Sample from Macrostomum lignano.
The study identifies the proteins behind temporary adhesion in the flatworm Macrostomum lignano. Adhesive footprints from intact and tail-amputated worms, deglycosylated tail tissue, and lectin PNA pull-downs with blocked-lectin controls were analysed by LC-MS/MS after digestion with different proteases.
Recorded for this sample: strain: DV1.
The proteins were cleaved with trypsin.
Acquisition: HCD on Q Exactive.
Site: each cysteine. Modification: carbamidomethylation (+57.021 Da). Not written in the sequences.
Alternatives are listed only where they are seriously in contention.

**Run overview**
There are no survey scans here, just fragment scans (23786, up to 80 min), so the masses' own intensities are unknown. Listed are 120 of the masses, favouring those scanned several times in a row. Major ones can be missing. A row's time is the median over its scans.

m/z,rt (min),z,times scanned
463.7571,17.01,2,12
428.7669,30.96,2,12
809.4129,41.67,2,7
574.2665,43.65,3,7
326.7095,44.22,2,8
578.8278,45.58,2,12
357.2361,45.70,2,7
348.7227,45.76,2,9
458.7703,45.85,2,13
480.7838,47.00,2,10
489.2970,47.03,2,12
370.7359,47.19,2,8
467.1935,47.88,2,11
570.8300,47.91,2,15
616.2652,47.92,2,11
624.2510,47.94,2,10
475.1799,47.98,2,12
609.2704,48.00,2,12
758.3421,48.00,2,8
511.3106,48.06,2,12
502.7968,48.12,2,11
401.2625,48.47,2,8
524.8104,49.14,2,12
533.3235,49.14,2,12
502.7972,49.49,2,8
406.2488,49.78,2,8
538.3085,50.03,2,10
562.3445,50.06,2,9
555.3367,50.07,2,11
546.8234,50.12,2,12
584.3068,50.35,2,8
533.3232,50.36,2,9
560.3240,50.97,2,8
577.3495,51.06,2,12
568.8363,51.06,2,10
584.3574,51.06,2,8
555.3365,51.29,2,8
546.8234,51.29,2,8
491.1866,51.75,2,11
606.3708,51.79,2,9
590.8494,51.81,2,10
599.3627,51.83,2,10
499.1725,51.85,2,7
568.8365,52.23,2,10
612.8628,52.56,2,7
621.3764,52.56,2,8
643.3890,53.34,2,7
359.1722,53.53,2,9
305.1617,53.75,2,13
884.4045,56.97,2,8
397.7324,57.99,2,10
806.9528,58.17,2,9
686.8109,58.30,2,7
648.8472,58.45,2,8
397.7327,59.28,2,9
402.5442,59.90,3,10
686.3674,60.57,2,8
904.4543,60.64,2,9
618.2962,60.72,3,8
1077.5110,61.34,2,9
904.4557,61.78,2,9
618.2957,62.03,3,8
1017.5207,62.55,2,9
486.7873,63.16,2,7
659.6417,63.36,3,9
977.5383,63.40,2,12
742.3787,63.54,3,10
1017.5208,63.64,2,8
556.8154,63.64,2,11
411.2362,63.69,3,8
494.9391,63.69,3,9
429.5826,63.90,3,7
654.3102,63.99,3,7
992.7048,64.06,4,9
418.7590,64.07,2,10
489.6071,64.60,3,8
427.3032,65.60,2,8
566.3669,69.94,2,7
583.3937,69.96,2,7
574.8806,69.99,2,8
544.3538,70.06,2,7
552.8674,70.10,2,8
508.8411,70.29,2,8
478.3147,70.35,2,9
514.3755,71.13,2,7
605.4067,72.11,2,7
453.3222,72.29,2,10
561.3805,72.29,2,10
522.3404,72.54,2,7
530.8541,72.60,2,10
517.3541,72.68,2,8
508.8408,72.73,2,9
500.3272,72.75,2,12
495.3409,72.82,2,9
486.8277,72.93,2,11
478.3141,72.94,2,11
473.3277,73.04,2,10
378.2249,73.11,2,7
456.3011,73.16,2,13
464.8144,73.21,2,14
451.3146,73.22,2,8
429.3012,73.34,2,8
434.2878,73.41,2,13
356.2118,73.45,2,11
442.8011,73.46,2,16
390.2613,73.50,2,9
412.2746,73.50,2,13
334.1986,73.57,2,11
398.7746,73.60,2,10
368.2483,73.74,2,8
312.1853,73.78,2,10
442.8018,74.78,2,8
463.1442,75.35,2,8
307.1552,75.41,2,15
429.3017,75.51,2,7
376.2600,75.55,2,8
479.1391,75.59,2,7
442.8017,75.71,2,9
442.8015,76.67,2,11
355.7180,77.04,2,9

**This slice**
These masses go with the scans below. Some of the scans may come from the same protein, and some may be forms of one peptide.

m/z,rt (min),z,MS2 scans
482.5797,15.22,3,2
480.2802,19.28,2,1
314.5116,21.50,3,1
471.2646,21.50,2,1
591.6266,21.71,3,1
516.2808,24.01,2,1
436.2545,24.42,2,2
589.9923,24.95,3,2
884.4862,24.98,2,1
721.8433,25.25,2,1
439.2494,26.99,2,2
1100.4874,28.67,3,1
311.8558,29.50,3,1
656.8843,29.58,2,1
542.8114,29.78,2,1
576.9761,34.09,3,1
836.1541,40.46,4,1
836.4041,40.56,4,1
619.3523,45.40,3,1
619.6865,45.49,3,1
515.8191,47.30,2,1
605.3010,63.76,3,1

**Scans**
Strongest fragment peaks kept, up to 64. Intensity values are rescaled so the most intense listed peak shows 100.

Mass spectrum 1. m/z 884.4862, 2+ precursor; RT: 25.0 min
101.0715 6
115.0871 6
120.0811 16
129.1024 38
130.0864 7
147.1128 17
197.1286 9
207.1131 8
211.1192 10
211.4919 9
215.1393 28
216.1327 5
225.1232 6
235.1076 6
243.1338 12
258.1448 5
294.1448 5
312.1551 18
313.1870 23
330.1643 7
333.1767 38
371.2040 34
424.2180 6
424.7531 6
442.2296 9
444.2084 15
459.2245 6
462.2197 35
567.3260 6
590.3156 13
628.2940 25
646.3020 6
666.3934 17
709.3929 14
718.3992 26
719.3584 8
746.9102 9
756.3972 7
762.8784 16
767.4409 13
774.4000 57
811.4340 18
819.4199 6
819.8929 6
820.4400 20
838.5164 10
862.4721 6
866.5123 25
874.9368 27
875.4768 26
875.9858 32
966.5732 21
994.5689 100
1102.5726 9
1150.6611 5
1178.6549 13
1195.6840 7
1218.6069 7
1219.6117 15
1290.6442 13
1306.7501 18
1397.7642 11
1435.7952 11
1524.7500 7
Assignments:
147.11,y1
333.18,y3
462.22,y4
590.32,y5
774.40,y7
1102.57,y10
1397.76,y13
371.20,b3
567.33,b5
666.39,b6
767.44,b7
866.51,b8
994.57,b9
1178.65,b11
1306.75,b12
1435.80,b13
718.40,b13 2+
746.91,b14 2+
811.43,b15 2+
129.10,y1-H2O
130.09,y1-NH3
258.14,y2-H2O
444.21,y4-H2O
424.75,b8-H2O 2+
709.39,b13-H2O 2+
838.52,a8
966.57,a9
1150.66,a11
875.48,precursor-H2O 2+
197.13,PV internal
216.13,SK internal
313.19,PSK internal
442.23,PSKE internal
628.29,PSKEGE internal
101.07,immonium Q
875.99,precursor-H2O 2+ M+1
Best hit: [+42.0106]-TARPVVTVQPSKEGEK - 99%
From: Large ribosomal subunit protein uL4 C-terminal domain-containing protein (BOX15_Mlig026115g3, A0A267FS98)

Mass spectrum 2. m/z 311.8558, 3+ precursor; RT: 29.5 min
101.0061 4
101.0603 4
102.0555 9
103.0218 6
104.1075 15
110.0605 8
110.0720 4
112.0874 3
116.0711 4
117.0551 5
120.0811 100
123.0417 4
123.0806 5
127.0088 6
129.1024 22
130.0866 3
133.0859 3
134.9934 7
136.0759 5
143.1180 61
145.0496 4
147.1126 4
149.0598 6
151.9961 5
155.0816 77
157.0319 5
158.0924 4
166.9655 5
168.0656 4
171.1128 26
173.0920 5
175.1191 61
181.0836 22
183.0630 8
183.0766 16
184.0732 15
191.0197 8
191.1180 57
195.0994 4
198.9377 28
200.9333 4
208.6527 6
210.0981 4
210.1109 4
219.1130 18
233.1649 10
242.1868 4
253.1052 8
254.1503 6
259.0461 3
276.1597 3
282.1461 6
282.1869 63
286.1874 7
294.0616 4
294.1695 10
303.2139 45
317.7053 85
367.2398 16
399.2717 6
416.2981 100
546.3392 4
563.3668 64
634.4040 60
Assignments:
175.12,y1
303.21,y2
416.30,y3
208.65,y3 2+
563.37,y4
282.19,y4 2+
634.40,y5
317.71,y5 2+
367.24,y6 2+
158.09,y1-NH3
286.19,y2-NH3
399.27,y3-NH3
546.34,y4-NH3
183.08,b2-H2O
282.15,b3-H2O
102.06,a1
173.09,a2
143.12,AV-CO internal
171.11,AV internal
191.12,AF-CO internal
219.11,AF internal
242.19,LK internal
112.09,immonium R-NH3
120.08,immonium F
Best hit: EAVAFLKR - 99%
From: Large ribosomal subunit protein uL4 C-terminal domain-containing protein (BOX15_Mlig026115g3, A0A267FS98)

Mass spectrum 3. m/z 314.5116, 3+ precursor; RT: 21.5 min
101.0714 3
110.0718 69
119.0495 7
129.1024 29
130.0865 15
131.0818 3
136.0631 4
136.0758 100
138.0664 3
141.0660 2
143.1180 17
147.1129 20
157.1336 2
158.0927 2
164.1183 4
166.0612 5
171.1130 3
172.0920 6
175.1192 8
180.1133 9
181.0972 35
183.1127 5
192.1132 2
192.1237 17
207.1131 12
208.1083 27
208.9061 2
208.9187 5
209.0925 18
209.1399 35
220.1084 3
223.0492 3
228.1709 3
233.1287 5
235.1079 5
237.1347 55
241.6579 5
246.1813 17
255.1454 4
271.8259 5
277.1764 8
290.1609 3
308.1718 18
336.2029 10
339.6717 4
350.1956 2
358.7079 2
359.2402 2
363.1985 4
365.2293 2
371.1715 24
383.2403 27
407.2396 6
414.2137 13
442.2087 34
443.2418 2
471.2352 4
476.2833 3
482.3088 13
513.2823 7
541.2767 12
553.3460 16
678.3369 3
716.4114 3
Assignments:
147.11,y1
246.18,y2
383.24,y3
192.12,y3 2+
482.31,y4
241.66,y4 2+
553.35,y5
277.18,y5 2+
716.41,y6
358.71,y6 2+
271.83,y7 3+
129.10,y1-H2O
130.09,y1-NH3
228.17,y2-H2O
365.23,y3-H2O
350.20,y6-NH3 2+
208.11,b2-H2O
209.09,b2-NH3
371.17,b3-H2O
442.21,b4-H2O
541.28,b5-H2O
678.34,b6-H2O
339.67,b6-H2O 2+
101.07,a1
143.12,AV-CO internal
171.11,AV internal
207.11,YA-CO internal
209.14,VH-CO internal
235.11,YA internal
237.13,VH internal
308.17,AVH internal
336.20,VHV internal
407.24,AVHV internal
471.24,YAVH internal
110.07,immonium H
136.08,immonium Y
Best hit: QPYAVHVK - 99%
From: Large ribosomal subunit protein uL4 C-terminal domain-containing protein (BOX15_Mlig026115g3, A0A267FS98)

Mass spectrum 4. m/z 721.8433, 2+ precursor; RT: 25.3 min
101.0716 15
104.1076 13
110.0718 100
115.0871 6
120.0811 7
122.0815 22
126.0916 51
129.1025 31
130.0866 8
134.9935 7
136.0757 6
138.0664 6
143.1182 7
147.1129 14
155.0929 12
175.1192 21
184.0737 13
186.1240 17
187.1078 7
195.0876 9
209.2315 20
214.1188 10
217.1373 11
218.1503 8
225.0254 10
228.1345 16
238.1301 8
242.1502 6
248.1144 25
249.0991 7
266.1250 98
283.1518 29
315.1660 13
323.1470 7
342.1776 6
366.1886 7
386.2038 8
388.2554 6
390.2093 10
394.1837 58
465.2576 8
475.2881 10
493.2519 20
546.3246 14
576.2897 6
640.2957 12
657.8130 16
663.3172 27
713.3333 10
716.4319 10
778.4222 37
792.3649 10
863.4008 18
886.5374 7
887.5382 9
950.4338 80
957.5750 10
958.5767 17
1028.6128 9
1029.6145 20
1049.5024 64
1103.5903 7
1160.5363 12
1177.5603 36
Assignments:
175.12,y1
390.21,y4
576.29,y5
663.32,y6
792.36,y7
863.40,y8
950.43,y9
1049.50,y10
1177.56,y11
657.81,y12 2+
266.13,b3
394.18,b4
493.25,b5
1160.54,y11-NH3
248.11,b3-H2O
101.07,a2
238.13,a3
366.19,a4
465.26,a5
713.33,precursor-NH3 2+
187.11,VS internal
195.09,GH internal
228.13,QV internal
315.17,QVS internal
323.15,GHQ internal
386.20,QVSA internal
110.07,immonium H
Best hit: AGHQVSAESWGTGR - 99%
From: Large ribosomal subunit protein uL4 C-terminal domain-containing protein (BOX15_Mlig026115g3, A0A267FS98)

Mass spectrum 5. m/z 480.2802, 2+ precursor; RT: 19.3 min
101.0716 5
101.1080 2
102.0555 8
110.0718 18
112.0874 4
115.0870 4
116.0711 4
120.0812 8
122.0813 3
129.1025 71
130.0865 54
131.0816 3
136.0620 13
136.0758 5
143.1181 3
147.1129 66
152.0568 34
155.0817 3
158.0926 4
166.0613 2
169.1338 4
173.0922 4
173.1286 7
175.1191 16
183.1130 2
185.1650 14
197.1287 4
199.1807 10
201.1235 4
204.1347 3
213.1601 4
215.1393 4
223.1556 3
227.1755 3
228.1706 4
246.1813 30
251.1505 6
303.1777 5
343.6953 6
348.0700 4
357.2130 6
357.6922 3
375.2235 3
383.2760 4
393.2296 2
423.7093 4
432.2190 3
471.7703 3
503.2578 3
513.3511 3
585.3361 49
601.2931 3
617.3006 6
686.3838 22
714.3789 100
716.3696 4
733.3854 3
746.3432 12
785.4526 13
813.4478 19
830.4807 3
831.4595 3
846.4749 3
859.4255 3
Assignments:
147.11,y1
246.18,y2
375.22,y3
733.39,y6
846.47,y7
227.18,b2
383.28,b3
585.34,b5
714.38,b6
357.69,b6 2+
813.45,b7
129.10,y1-H2O
130.09,y1-NH3
228.17,y2-H2O
357.21,y3-H2O
199.18,a2
686.38,a6
785.45,a7
471.77,precursor-NH3 2+
101.11,immonium K
102.06,immonium E
112.09,immonium R-NH3
Best hit: LLRSDEVK - 50% / ILRSDEVK - 50%
These differ only by I and L, which have the same mass.
From: Large ribosomal subunit protein uL4 C-terminal domain-containing protein (BOX15_Mlig026115g3, A0A267FS98)
Likely interfering peptide: VLENAEGAR (2+), giving y1 175.12, b2 213.16, y3 303.18, y4 432.22, y5 503.26, y6 617.30, y7 746.34, y8 859.43

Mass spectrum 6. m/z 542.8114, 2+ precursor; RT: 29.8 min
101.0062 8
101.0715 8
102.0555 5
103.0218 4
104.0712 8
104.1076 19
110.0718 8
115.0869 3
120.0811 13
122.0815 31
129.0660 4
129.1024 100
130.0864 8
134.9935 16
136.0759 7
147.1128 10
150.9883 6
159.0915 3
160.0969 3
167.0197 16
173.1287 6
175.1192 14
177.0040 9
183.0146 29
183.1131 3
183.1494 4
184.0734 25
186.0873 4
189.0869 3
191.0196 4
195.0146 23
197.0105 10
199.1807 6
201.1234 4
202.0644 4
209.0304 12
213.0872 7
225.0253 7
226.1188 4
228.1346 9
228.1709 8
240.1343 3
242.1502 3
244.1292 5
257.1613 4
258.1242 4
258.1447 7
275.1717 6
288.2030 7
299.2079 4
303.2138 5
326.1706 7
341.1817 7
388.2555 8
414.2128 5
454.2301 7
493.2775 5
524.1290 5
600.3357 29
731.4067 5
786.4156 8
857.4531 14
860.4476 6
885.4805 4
Assignments:
147.11,y1
275.17,y2
388.26,y3
600.34,y5
786.42,y6
857.45,y7
493.28,y8 2+
228.17,b2
299.21,b3
129.10,y1-H2O
130.09,y1-NH3
257.16,y2-H2O
258.14,y2-NH3
101.07,immonium Q
159.09,immonium W
Best hit: VKAWPDIQK - 99%
From: Large ribosomal subunit protein uL4 C-terminal domain-containing protein (BOX15_Mlig026115g3, A0A267FS98)

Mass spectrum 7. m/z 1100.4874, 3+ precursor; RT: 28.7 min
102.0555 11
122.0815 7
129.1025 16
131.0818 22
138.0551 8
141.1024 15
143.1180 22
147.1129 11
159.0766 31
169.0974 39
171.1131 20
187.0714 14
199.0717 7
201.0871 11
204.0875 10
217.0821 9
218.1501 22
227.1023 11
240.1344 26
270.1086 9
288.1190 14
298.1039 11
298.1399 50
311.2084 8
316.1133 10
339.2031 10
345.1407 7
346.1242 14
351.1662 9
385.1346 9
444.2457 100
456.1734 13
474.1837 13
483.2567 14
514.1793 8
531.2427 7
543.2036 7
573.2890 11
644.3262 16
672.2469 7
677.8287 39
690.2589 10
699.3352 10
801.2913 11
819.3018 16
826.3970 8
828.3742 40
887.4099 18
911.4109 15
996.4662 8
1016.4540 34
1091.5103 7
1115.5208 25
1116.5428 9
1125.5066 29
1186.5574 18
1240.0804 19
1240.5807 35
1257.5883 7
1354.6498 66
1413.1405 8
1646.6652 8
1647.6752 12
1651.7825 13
Assignments:
147.11,y1
218.15,y2
444.25,y4
573.29,y5
644.33,y6
887.41,y8
1016.45,y9
1115.52,y10
1186.56,y11
1257.59,y12
1354.65,y13
677.83,y13 2+
1651.78,y16
826.40,y16 2+
1091.51,y21 2+
1240.08,y24 2+
159.08,b2
288.12,b3
345.14,b4
474.18,b5
690.26,b7
819.30,b8
1646.67,b16
129.10,y1-H2O
1240.58,y12-NH3
270.11,b3-H2O
456.17,b5-H2O
543.20,b6-H2O
672.25,b7-H2O
801.29,b8-H2O
131.08,a2
141.10,PA-CO internal
143.12,AV-CO internal
169.10,PA internal
171.11,AV internal
187.07,EG internal
199.07,ES-H2O internal
201.09,AE internal
217.08,ES internal
227.10,EP internal
240.13,PAA internal
298.10,EGE-H2O internal
298.14,EPA internal
316.11,EGE internal
339.20,PAAV internal
346.12,ESE internal
483.26,PAEGK internal
102.06,immonium E
1647.68,b16 M+1
Best hit: SAEGESEEPAEGKSEEPAEPAAVENEAEPEAK with an M+2 precursor - 99%
From: RIIa domain-containing protein (A0A1I8IAU9)

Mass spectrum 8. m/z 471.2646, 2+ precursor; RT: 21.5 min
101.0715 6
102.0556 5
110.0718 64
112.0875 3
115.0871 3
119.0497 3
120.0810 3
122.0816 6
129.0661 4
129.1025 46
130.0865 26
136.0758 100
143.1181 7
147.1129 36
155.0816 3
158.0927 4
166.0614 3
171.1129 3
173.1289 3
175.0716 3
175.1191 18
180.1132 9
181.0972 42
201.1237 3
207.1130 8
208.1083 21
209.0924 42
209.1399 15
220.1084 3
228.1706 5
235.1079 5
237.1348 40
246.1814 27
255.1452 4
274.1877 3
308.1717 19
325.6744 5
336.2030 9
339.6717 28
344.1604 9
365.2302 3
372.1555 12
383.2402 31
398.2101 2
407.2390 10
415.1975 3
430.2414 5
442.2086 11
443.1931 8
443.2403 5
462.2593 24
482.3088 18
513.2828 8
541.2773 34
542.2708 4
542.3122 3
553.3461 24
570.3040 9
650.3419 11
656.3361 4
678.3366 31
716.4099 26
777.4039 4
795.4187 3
Same neutral mass as scan 3, at another charge and at about the same time. The peaks in common include that scan's y1, y2, y3, y4, y5 and y6.
Assignments:
147.11,y1
246.18,y2
383.24,y3
482.31,y4
553.35,y5
716.41,y6
407.24,y7 2+
795.42,b7
398.21,b7 2+
129.10,y1-H2O
130.09,y1-NH3
228.17,y2-H2O
365.23,y3-H2O
208.11,b2-H2O
209.09,b2-NH3
372.16,b3-NH3
442.21,b4-H2O
443.19,b4-NH3
541.28,b5-H2O
678.34,b6-H2O
339.67,b6-H2O 2+
777.40,b7-H2O
101.07,a1
462.26,precursor-H2O 2+
143.12,AV-CO internal
171.11,AV internal
207.11,YA-CO internal
209.14,VH-CO internal
235.11,YA internal
237.13,VH internal
308.17,AVH internal
336.20,VHV internal
110.07,immonium H
136.08,immonium Y
Best hit: QPYAVHVK - 99%
From: Large ribosomal subunit protein uL4 C-terminal domain-containing protein (BOX15_Mlig026115g3, A0A267FS98)

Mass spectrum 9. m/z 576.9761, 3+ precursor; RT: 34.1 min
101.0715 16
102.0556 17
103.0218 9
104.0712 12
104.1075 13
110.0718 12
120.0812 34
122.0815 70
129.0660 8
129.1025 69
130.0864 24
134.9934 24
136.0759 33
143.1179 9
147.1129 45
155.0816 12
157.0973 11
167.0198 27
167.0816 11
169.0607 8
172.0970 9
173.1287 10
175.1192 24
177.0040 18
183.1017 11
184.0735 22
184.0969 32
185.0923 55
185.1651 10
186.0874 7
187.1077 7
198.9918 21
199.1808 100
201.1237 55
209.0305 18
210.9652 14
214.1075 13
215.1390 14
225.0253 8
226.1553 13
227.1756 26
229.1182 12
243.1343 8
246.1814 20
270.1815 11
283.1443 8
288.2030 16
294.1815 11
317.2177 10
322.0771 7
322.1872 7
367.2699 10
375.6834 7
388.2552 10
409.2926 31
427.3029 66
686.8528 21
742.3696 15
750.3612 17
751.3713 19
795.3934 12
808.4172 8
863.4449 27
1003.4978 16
Assignments:
147.11,y1
246.18,y2
317.22,y3
388.26,y4
1003.50,y9
686.85,y13 2+
751.37,y14 2+
227.18,b2
129.10,y1-H2O
130.09,y1-NH3
742.37,y14-H2O 2+
199.18,a2
102.06,immonium E
Best hit: IIEGPSKDELEEAAVK with an M+1 precursor - 90%
From: RIIa domain-containing protein (A0A1I8IAU9)

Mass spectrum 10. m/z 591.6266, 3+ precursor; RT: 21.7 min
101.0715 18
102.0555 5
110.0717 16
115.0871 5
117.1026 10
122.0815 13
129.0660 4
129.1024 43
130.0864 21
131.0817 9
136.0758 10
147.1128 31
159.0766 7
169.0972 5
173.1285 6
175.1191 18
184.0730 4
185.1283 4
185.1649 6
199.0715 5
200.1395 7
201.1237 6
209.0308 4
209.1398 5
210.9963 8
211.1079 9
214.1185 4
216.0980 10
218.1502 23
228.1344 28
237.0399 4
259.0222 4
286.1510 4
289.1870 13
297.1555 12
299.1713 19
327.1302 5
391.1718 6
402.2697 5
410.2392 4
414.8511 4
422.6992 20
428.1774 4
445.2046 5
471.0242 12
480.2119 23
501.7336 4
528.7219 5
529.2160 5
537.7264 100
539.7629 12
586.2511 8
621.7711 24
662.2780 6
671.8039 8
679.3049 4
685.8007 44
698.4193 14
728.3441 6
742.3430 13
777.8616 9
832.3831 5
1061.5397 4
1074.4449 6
Assignments:
147.11,y1
218.15,y2
289.19,y3
402.27,y4
698.42,y7
286.15,b4 2+
422.70,b7 2+
480.21,b8 2+
1074.44,b9
537.73,b9 2+
586.25,b10 2+
621.77,b11 2+
685.80,b12 2+
742.34,b13 2+
777.86,b14 2+
129.10,y1-H2O
130.09,y1-NH3
200.14,y2-H2O
201.12,y2-NH3
528.72,b9-H2O 2+
529.22,b9-NH3 2+
131.08,TG-CO internal
159.08,TG internal
169.10,PA internal
185.13,LA internal
297.16,PAQ internal
410.24,PAQL internal
101.07,immonium Q
102.06,immonium E
Best hit: RREETGDDDPAQLAAK with an M+1 precursor - 99%
From: RIIa domain-containing protein (A0A1I8IAU9)

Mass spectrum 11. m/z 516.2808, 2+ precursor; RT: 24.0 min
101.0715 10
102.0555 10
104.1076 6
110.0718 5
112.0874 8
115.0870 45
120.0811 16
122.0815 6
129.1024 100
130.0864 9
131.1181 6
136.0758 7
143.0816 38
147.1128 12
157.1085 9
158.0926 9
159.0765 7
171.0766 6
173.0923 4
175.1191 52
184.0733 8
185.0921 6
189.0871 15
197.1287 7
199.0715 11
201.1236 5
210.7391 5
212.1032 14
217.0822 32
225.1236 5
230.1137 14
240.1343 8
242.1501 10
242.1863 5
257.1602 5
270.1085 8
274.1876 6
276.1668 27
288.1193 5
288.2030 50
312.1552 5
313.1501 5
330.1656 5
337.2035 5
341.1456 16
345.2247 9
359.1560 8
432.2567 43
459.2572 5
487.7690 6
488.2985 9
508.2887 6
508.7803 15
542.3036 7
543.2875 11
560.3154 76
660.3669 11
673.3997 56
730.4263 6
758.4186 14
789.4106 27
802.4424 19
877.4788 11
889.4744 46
Assignments:
175.12,y1
274.19,y2
345.22,y3
432.26,y4
560.32,y5
673.40,y6
337.20,y6 2+
802.44,y7
889.47,y8
143.08,b2
230.11,b3
359.16,b4
157.11,y1-H2O
158.09,y1-NH3
257.16,y2-NH3
542.30,y5-H2O
543.29,y5-NH3
212.10,b3-H2O
341.15,b4-H2O
115.09,a2
159.08,AS internal
189.09,SE-CO internal
199.07,SE-H2O internal
217.08,SE internal
242.15,IQ internal
270.11,ASE-H2O internal
288.12,ASE internal
312.16,SEI-H2O internal
330.17,SEI internal
101.07,immonium Q
102.06,immonium E
112.09,immonium R-NH3
Best hit: AASEIQSAVR - 99%
From: RIIa domain-containing protein (A0A1I8IAU9)

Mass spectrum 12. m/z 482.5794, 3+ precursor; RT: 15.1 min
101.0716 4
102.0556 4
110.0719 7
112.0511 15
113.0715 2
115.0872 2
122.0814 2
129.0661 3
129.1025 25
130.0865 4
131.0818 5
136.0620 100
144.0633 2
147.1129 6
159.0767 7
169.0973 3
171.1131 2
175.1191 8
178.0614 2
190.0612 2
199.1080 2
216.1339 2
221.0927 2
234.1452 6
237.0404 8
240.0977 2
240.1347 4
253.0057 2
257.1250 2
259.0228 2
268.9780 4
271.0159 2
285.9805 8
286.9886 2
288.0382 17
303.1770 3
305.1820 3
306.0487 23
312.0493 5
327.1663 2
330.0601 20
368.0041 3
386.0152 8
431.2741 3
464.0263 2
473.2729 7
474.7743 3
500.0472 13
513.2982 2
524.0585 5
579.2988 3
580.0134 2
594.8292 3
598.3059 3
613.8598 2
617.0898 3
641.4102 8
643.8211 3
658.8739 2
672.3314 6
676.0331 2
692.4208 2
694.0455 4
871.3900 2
Assignments:
147.11,y1
234.15,y2
305.18,y3
473.27,y5
579.30,y11 2+
643.82,y12 2+
672.33,y13 2+
159.08,b2
871.39,b8
129.10,y1-H2O
130.09,y1-NH3
216.13,y2-H2O
131.08,a2
102.06,immonium E
Best hit: TGENDRTPTPAASK with an M+1 precursor - 90%
From: RIIa domain-containing protein (A0A1I8IAU9)

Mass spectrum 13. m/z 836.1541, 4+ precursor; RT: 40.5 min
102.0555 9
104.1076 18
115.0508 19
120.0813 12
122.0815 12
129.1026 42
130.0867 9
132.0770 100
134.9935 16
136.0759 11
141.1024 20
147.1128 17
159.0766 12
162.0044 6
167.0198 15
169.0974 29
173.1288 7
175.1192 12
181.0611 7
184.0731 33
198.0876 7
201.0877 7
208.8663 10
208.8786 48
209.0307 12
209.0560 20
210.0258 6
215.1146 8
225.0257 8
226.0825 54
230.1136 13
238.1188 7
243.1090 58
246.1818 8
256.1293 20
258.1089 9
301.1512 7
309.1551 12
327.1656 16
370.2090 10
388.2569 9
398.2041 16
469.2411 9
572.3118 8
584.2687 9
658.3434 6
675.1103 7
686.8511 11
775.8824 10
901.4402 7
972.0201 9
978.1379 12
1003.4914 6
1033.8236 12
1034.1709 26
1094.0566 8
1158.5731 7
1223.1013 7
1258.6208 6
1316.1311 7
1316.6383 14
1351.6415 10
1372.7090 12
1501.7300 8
Assignments:
147.11,y1
246.18,y2
388.26,y4
1003.49,y9
658.34,y12 2+
1372.71,y13
686.85,y13 2+
1501.73,y14
972.02,y18 2+
1094.06,y20 2+
1158.57,y21 2+
1223.10,y22 2+
1258.62,y23 2+
1316.13,y24 2+
1351.64,y25 2+
901.44,y25 3+
1033.82,y30 3+
243.11,b2
129.10,y1-H2O
130.09,y1-NH3
226.08,b2-NH3
215.11,a2
230.11,ASA internal
238.12,PAS-H2O internal
256.13,PAS internal
258.11,AAD internal
301.15,ASAA internal
327.17,PASA internal
370.21,GPSK internal
398.20,PASAA internal
469.24,PASAAA internal
102.06,immonium E
1316.64,y24 2+ M+1
Best hit: NQPASAAADAEEEDSKIIEGPSKDELEEAAVK - 90%
From: a variant or close relative of RIIa domain-containing protein (A0A1I8IAU9)

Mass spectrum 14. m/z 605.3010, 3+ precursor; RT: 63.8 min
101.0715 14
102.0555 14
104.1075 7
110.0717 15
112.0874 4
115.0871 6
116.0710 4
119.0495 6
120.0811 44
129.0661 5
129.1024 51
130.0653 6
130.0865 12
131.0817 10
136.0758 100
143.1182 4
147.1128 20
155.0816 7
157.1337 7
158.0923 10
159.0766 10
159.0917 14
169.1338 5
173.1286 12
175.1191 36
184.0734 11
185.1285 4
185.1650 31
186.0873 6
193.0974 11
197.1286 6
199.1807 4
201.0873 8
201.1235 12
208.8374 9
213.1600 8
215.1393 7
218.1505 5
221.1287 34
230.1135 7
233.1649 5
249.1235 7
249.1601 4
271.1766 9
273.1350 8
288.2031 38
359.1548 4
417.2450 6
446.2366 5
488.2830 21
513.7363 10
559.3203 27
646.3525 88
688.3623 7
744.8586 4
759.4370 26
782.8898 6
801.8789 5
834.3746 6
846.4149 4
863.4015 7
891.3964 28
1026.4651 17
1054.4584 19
Assignments: no assignments
Best hit: no peptide assigned
Several fragments fit a peptide of similar m/z: TFDREGQGYISAAELR (3+), giving y1 175.12, b2 249.12, y2 288.20, y3 417.25, y4 488.28, y5 559.32, y6 646.35, y7 759.44, b7 834.37, b8 891.40, b9 1054.46

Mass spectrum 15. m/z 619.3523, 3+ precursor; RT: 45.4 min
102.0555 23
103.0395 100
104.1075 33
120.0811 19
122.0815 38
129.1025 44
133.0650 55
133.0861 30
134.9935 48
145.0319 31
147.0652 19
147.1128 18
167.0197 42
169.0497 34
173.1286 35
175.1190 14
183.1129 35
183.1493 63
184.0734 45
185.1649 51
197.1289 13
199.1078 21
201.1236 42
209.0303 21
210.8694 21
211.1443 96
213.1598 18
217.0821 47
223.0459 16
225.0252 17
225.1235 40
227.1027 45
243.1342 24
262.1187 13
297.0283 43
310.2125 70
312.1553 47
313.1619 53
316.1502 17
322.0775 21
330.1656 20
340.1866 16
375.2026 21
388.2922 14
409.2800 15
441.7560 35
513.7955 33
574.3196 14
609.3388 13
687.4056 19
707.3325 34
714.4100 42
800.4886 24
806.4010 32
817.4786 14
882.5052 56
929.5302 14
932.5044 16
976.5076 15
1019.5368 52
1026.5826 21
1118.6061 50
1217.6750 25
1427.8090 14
Assignments:
147.11,y1
388.29,y3
817.48,y7
932.50,y8
1019.54,y9
1118.61,y10
1217.68,y11
609.34,y11 2+
1427.81,y13
714.41,y13 2+
201.12,b2
330.17,b3
129.10,y1-H2O
183.11,b2-H2O
312.16,b3-H2O
173.13,a2
310.21,VPL internal
316.15,SEV internal
409.28,VPLV internal
102.06,immonium E
Best hit: ISEVPLVVSDSVQDLKK - 99%
From: Large ribosomal subunit protein uL4 C-terminal domain-containing protein (BOX15_Mlig026115g3, A0A267FS98)

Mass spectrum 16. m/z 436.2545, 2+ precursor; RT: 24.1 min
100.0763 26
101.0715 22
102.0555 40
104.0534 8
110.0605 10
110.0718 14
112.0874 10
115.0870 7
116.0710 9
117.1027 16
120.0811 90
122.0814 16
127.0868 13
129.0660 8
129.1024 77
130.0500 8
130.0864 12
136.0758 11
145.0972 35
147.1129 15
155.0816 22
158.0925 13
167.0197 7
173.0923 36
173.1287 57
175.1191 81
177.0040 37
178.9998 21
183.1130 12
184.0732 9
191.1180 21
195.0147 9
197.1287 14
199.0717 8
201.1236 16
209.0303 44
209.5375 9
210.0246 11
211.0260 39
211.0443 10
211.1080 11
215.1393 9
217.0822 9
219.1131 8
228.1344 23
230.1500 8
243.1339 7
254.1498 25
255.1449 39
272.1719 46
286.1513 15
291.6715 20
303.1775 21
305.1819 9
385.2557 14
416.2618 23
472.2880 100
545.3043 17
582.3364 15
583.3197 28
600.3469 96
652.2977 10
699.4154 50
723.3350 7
Assignments:
175.12,y1
272.17,y2
385.26,y3
472.29,y4
699.42,y6
173.09,b2
158.09,y1-NH3
255.14,y2-NH3
228.13,y4-NH3 2+
582.34,y5-H2O
291.67,y5-H2O 2+
155.08,b2-H2O
254.15,b3-H2O
145.10,a2
173.13,TV-CO internal
183.11,TV-H2O internal
201.12,TV internal
101.07,immonium Q
112.09,immonium R-NH3
Best hit: ATVQSLPR - 99%
From: RIIa domain-containing protein (A0A1I8IAU9)

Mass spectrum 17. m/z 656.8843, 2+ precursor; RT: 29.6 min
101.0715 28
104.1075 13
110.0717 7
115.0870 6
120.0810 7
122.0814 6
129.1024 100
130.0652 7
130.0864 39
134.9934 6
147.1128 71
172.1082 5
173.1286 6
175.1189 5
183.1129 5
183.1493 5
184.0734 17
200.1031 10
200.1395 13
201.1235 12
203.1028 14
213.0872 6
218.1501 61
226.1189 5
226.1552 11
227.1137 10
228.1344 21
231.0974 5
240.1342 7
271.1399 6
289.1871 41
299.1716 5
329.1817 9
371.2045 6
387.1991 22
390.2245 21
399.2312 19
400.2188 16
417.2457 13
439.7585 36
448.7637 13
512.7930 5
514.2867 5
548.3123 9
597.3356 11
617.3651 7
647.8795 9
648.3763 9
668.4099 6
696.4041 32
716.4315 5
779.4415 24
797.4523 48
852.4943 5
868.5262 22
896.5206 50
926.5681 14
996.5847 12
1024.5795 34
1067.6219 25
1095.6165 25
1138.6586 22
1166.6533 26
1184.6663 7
Assignments:
147.11,y1
218.15,y2
289.19,y3
417.25,y4
617.37,y6
716.43,y7
926.57,y9
231.10,b2
387.20,b3
597.34,b5
696.40,b6
797.45,b7
399.23,b7 2+
896.52,b8
448.76,b8 2+
1024.58,b9
512.79,b9 2+
1095.62,b10
548.31,b10 2+
1166.65,b11
129.10,y1-H2O
130.09,y1-NH3
200.14,y2-H2O
201.12,y2-NH3
400.22,y4-NH3
213.09,b2-H2O
779.44,b7-H2O
390.22,b7-H2O 2+
439.76,b8-H2O 2+
203.10,a2
668.41,a6
868.53,a8
996.58,a9
1067.62,a10
1138.66,a11
647.88,precursor-H2O 2+
648.38,precursor-NH3 2+
172.11,QA-CO internal
200.10,QA internal
228.13,VQ internal
271.14,QAA internal
299.17,VQA internal
329.18,TVQ internal
101.07,immonium Q
Best hit: [+42.0106]-TSRPIVTVQAAK - 99%
From: a variant or close relative of Large ribosomal subunit protein uL4 C-terminal domain-containing protein (BOX15_Mlig026115g3, A0A267FS98)

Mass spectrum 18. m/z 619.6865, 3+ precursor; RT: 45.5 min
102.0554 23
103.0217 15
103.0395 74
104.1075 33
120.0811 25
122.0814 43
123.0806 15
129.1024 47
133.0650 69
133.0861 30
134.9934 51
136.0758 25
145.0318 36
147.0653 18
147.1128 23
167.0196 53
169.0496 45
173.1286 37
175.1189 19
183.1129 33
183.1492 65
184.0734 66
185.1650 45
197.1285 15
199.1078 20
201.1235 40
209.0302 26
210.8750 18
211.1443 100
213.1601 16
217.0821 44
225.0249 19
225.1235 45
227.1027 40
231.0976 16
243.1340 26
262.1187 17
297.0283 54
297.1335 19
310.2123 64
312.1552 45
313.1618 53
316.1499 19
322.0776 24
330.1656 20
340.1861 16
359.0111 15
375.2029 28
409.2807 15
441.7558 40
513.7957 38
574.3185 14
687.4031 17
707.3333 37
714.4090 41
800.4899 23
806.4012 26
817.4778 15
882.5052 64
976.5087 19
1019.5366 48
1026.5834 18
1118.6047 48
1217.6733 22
Assignments:
147.11,y1
817.48,y7
1019.54,y9
1118.60,y10
1217.67,y11
714.41,y13 2+
201.12,b2
330.17,b3
129.10,y1-H2O
183.11,b2-H2O
312.16,b3-H2O
173.13,a2
102.06,immonium E
Best hit: ISEVPLVVSDSVQDLKK with an M+1 precursor - 99%
From: Large ribosomal subunit protein uL4 C-terminal domain-containing protein (BOX15_Mlig026115g3, A0A267FS98)

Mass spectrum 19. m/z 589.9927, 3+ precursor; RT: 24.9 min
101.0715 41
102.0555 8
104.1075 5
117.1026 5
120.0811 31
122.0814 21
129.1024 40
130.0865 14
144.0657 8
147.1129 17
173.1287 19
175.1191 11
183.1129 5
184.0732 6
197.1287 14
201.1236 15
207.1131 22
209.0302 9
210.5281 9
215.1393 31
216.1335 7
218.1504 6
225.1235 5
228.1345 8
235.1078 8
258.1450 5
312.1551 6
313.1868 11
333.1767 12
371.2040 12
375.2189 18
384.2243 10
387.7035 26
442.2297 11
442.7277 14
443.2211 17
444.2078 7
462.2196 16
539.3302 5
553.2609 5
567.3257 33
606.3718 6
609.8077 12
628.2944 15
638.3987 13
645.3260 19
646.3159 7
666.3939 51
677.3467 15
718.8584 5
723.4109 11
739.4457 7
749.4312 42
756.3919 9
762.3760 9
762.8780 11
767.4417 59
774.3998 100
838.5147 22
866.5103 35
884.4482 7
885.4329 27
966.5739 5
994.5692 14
Same neutral mass as scan 1, at another charge and at about the same time. Recurring here: scan 1's b6, b7, b8, b9, y1, y3, y4 and y7.
Assignments:
147.11,y1
333.18,y3
462.22,y4
677.35,y6
774.40,y7
387.70,y7 2+
144.07,b1
371.20,b3
567.33,b5
666.39,b6
767.44,b7
384.22,b7 2+
866.51,b8
994.57,b9
129.10,y1-H2O
130.09,y1-NH3
258.15,y2-H2O
444.21,y4-H2O
756.39,y7-H2O
884.45,y8-H2O
885.43,y8-NH3
442.73,y8-H2O 2+
443.22,y8-NH3 2+
749.43,b7-H2O
375.22,b7-H2O 2+
539.33,a5
638.40,a6
739.45,a7
838.51,a8
966.57,a9
173.13,VT-CO internal
183.11,VT-H2O internal
197.13,PV internal
201.12,VT internal
216.13,SK internal
228.13,VQ internal
313.19,PSK internal
442.23,PSKE internal
628.29,PSKEGE internal
101.07,immonium Q
102.06,immonium E
Best hit: [+42.0106]-TARPVVTVQPSKEGEK - 99%
From: Large ribosomal subunit protein uL4 C-terminal domain-containing protein (BOX15_Mlig026115g3, A0A267FS98)

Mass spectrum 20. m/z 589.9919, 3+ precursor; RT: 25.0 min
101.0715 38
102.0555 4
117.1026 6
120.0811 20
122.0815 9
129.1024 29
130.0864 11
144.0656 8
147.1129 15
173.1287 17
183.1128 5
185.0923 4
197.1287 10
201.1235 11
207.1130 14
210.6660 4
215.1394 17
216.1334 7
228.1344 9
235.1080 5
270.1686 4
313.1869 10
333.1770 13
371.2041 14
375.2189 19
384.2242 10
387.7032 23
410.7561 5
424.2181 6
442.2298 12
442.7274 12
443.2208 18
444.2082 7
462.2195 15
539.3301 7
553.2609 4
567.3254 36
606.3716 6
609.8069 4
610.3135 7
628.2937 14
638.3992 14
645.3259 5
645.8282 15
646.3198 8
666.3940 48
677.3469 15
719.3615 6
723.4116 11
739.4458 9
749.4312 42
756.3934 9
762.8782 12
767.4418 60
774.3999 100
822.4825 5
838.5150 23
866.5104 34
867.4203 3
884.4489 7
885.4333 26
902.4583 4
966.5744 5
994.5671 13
The same precursor as scan 19 and at about the same time. Shared peaks include that scan's b8, b9, y1, y3, y4, y6, y7 and y7 2+.
Assignments:
147.11,y1
333.18,y3
462.22,y4
677.35,y6
774.40,y7
387.70,y7 2+
902.46,y8
144.07,b1
371.20,b3
567.33,b5
666.39,b6
767.44,b7
384.22,b7 2+
866.51,b8
994.57,b9
129.10,y1-H2O
130.09,y1-NH3
444.21,y4-H2O
756.39,y7-H2O
884.45,y8-H2O
885.43,y8-NH3
442.73,y8-H2O 2+
443.22,y8-NH3 2+
749.43,b7-H2O
375.22,b7-H2O 2+
539.33,a5
638.40,a6
739.45,a7
838.52,a8
966.57,a9
173.13,VT-CO internal
183.11,VT-H2O internal
185.09,PS internal
197.13,PV internal
201.12,VT internal
216.13,SK internal
228.13,VQ internal
313.19,PSK internal
442.23,PSKE internal
628.29,PSKEGE internal
101.07,immonium Q
102.06,immonium E
Best hit: [+42.0106]-TARPVVTVQPSKEGEK - 99%
From: Large ribosomal subunit protein uL4 C-terminal domain-containing protein (BOX15_Mlig026115g3, A0A267FS98)

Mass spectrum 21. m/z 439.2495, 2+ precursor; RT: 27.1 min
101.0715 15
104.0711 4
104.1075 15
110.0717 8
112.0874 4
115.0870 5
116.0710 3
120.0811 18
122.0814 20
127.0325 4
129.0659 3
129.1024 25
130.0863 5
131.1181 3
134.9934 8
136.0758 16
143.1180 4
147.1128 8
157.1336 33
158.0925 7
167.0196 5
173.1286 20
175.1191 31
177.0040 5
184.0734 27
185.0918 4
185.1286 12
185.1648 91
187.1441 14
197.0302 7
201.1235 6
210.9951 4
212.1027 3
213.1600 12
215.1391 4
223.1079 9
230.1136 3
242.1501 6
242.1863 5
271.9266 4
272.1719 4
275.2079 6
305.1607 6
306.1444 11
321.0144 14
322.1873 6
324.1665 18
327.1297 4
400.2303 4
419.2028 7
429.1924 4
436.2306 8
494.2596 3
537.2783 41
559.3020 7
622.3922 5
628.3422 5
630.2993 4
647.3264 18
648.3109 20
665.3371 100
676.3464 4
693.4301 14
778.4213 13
Assignments:
175.12,y1
322.19,y2
436.23,y3
537.28,y4
665.34,y5
778.42,y6
213.16,b2
158.09,y1-NH3
305.16,y2-NH3
419.20,y3-NH3
647.33,y5-H2O
648.31,y5-NH3
324.17,y5-H2O 2+
185.16,a2
212.10,QT-H2O internal
230.11,QT internal
242.15,IQ internal
101.07,immonium Q
112.09,immonium R-NH3
120.08,immonium F
Best hit: VIQTNFR - 99%
From: RIIa domain-containing protein (A0A1I8IAU9)

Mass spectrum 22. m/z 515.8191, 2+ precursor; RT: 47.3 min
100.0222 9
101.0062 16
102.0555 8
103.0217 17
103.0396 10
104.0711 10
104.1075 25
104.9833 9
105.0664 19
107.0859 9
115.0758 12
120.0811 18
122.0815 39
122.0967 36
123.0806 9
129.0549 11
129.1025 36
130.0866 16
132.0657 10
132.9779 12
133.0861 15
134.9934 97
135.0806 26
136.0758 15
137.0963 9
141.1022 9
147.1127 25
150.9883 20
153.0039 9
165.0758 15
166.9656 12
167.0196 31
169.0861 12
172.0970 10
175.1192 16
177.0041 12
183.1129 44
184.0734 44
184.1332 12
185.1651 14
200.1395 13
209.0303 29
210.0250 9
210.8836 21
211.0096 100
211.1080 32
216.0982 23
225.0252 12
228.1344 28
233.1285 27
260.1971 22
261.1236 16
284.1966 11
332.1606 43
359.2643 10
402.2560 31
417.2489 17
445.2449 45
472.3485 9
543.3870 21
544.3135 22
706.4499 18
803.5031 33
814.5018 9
Assignments:
147.11,y1
260.20,y2
359.26,y3
472.35,y4
543.39,y5
706.45,y6
803.50,y7
402.26,y7 2+
228.13,b2
129.10,y1-H2O
130.09,y1-NH3
211.11,b2-NH3
200.14,a2
136.08,immonium Y
Best hit: LNPYALVLK - 99%
From: Large ribosomal subunit protein uL4 C-terminal domain-containing protein (BOX15_Mlig026115g3, A0A267FS98)

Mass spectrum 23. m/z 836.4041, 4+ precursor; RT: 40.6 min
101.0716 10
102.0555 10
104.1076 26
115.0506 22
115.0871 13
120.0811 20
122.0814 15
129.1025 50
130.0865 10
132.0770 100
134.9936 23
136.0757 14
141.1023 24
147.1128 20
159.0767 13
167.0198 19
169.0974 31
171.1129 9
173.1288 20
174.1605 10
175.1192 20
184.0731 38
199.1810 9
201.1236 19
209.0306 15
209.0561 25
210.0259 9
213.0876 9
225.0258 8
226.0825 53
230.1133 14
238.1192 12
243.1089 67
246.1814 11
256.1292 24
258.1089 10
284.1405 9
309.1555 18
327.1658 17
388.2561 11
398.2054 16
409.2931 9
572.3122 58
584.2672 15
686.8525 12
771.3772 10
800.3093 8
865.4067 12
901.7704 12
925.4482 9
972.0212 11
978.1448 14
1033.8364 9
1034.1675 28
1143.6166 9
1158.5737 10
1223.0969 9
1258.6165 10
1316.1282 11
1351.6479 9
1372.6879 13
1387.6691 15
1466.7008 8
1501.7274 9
Assignments:
147.11,y1
246.18,y2
388.26,y4
1372.69,y13
686.85,y13 2+
1501.73,y14
972.02,y18 2+
1158.57,y21 2+
1223.10,y22 2+
1258.62,y23 2+
1316.13,y24 2+
1351.65,y25 2+
1033.84,y30 3+
243.11,b2
129.10,y1-H2O
130.09,y1-NH3
226.08,b2-NH3
230.11,ASA internal
238.12,PAS-H2O internal
256.13,PAS internal
258.11,AAD internal
327.17,PASA internal
398.21,PASAA internal
101.07,immonium Q
102.06,immonium E
1034.17,y30 3+ M+1
Best hit: NQPASAAADAEEEDSKIIEGPSKDELEEAAVK with an M+1 precursor - 90%
From: a variant or close relative of RIIa domain-containing protein (A0A1I8IAU9)

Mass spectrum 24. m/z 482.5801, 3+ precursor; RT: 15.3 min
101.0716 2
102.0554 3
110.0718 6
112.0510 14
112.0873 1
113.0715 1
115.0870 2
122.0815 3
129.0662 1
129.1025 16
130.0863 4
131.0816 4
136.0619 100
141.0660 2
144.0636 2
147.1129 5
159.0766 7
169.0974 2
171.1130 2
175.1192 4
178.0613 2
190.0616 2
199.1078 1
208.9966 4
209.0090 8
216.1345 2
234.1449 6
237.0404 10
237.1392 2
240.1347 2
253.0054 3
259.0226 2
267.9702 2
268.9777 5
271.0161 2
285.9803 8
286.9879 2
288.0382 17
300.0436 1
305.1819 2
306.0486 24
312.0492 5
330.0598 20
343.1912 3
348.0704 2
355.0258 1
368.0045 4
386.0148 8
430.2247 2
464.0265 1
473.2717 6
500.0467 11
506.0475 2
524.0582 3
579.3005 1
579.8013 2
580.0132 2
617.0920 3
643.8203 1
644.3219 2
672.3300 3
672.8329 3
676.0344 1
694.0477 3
Assignments:
147.11,y1
234.14,y2
305.18,y3
473.27,y5
237.14,y5 2+
579.30,y11 2+
643.82,y12 2+
672.33,y13 2+
159.08,b2
129.10,y1-H2O
130.09,y1-NH3
216.13,y2-H2O
141.07,b2-H2O
131.08,a2
102.06,immonium E
112.09,immonium R-NH3
579.80,y11 2+ M+1
644.32,y12 2+ M+1
672.83,y13 2+ M+1
Best hit: TGENDRTPTPAASK with an M+1 precursor - 85%
From: RIIa domain-containing protein (A0A1I8IAU9)

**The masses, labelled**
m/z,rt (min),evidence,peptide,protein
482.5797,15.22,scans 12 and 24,TGENDRTPTPAASK with an M+1 precursor,RIIa domain-containing protein (A0A1I8IAU9)
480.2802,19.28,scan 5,LLRSDEVK (I or L uncertain),Large ribosomal subunit protein uL4 C-terminal domain-containing protein (A0A267FS98)
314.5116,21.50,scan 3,QPYAVHVK,Large ribosomal subunit protein uL4 C-terminal domain-containing protein (A0A267FS98)
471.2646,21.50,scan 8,QPYAVHVK,Large ribosomal subunit protein uL4 C-terminal domain-containing protein (A0A267FS98)
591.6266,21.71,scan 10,RREETGDDDPAQLAAK with an M+1 precursor,RIIa domain-containing protein (A0A1I8IAU9)
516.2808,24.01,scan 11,AASEIQSAVR,RIIa domain-containing protein (A0A1I8IAU9)
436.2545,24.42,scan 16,ATVQSLPR,RIIa domain-containing protein (A0A1I8IAU9)
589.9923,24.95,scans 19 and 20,[+42.0106]-TARPVVTVQPSKEGEK,Large ribosomal subunit protein uL4 C-terminal domain-containing protein (A0A267FS98)
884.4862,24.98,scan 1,[+42.0106]-TARPVVTVQPSKEGEK,Large ribosomal subunit protein uL4 C-terminal domain-containing protein (A0A267FS98)
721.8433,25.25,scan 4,AGHQVSAESWGTGR,Large ribosomal subunit protein uL4 C-terminal domain-containing protein (A0A267FS98)
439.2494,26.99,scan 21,VIQTNFR,RIIa domain-containing protein (A0A1I8IAU9)
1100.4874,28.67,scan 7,SAEGESEEPAEGKSEEPAEPAAVENEAEPEAK with an M+2 precursor,RIIa domain-containing protein (A0A1I8IAU9)
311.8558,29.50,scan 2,EAVAFLKR,Large ribosomal subunit protein uL4 C-terminal domain-containing protein (A0A267FS98)
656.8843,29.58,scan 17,[+42.0106]-TSRPIVTVQAAK,a variant or close relative of Large ribosomal subunit protein uL4 C-terminal domain-containing protein (A0A267FS98)
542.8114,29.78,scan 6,VKAWPDIQK,Large ribosomal subunit protein uL4 C-terminal domain-containing protein (A0A267FS98)
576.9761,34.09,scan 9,IIEGPSKDELEEAAVK with an M+1 precursor,RIIa domain-containing protein (A0A1I8IAU9)
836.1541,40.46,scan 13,NQPASAAADAEEEDSKIIEGPSKDELEEAAVK,a variant or close relative of RIIa domain-containing protein (A0A1I8IAU9)
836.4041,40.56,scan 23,NQPASAAADAEEEDSKIIEGPSKDELEEAAVK with an M+1 precursor,a variant or close relative of RIIa domain-containing protein (A0A1I8IAU9)
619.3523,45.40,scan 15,ISEVPLVVSDSVQDLKK,Large ribosomal subunit protein uL4 C-terminal domain-containing protein (A0A267FS98)
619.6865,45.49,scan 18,ISEVPLVVSDSVQDLKK with an M+1 precursor,Large ribosomal subunit protein uL4 C-terminal domain-containing protein (A0A267FS98)
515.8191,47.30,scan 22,LNPYALVLK,Large ribosomal subunit protein uL4 C-terminal domain-containing protein (A0A267FS98)
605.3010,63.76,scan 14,unlabelled,-

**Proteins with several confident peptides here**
- Scans 1, 2, 3, 4, 5, 6, 8, 15, 17, 18, 19, 20 and 22: 9 peptides of Large ribosomal subunit protein uL4 C-terminal domain-containing protein (BOX15_Mlig026115g3, A0A267FS98) or of its close relatives.
- Scans 7, 9, 10, 11, 12, 13, 16, 21, 23 and 24: 8 peptides of RIIa domain-containing protein (A0A1I8IAU9) or of its close relatives.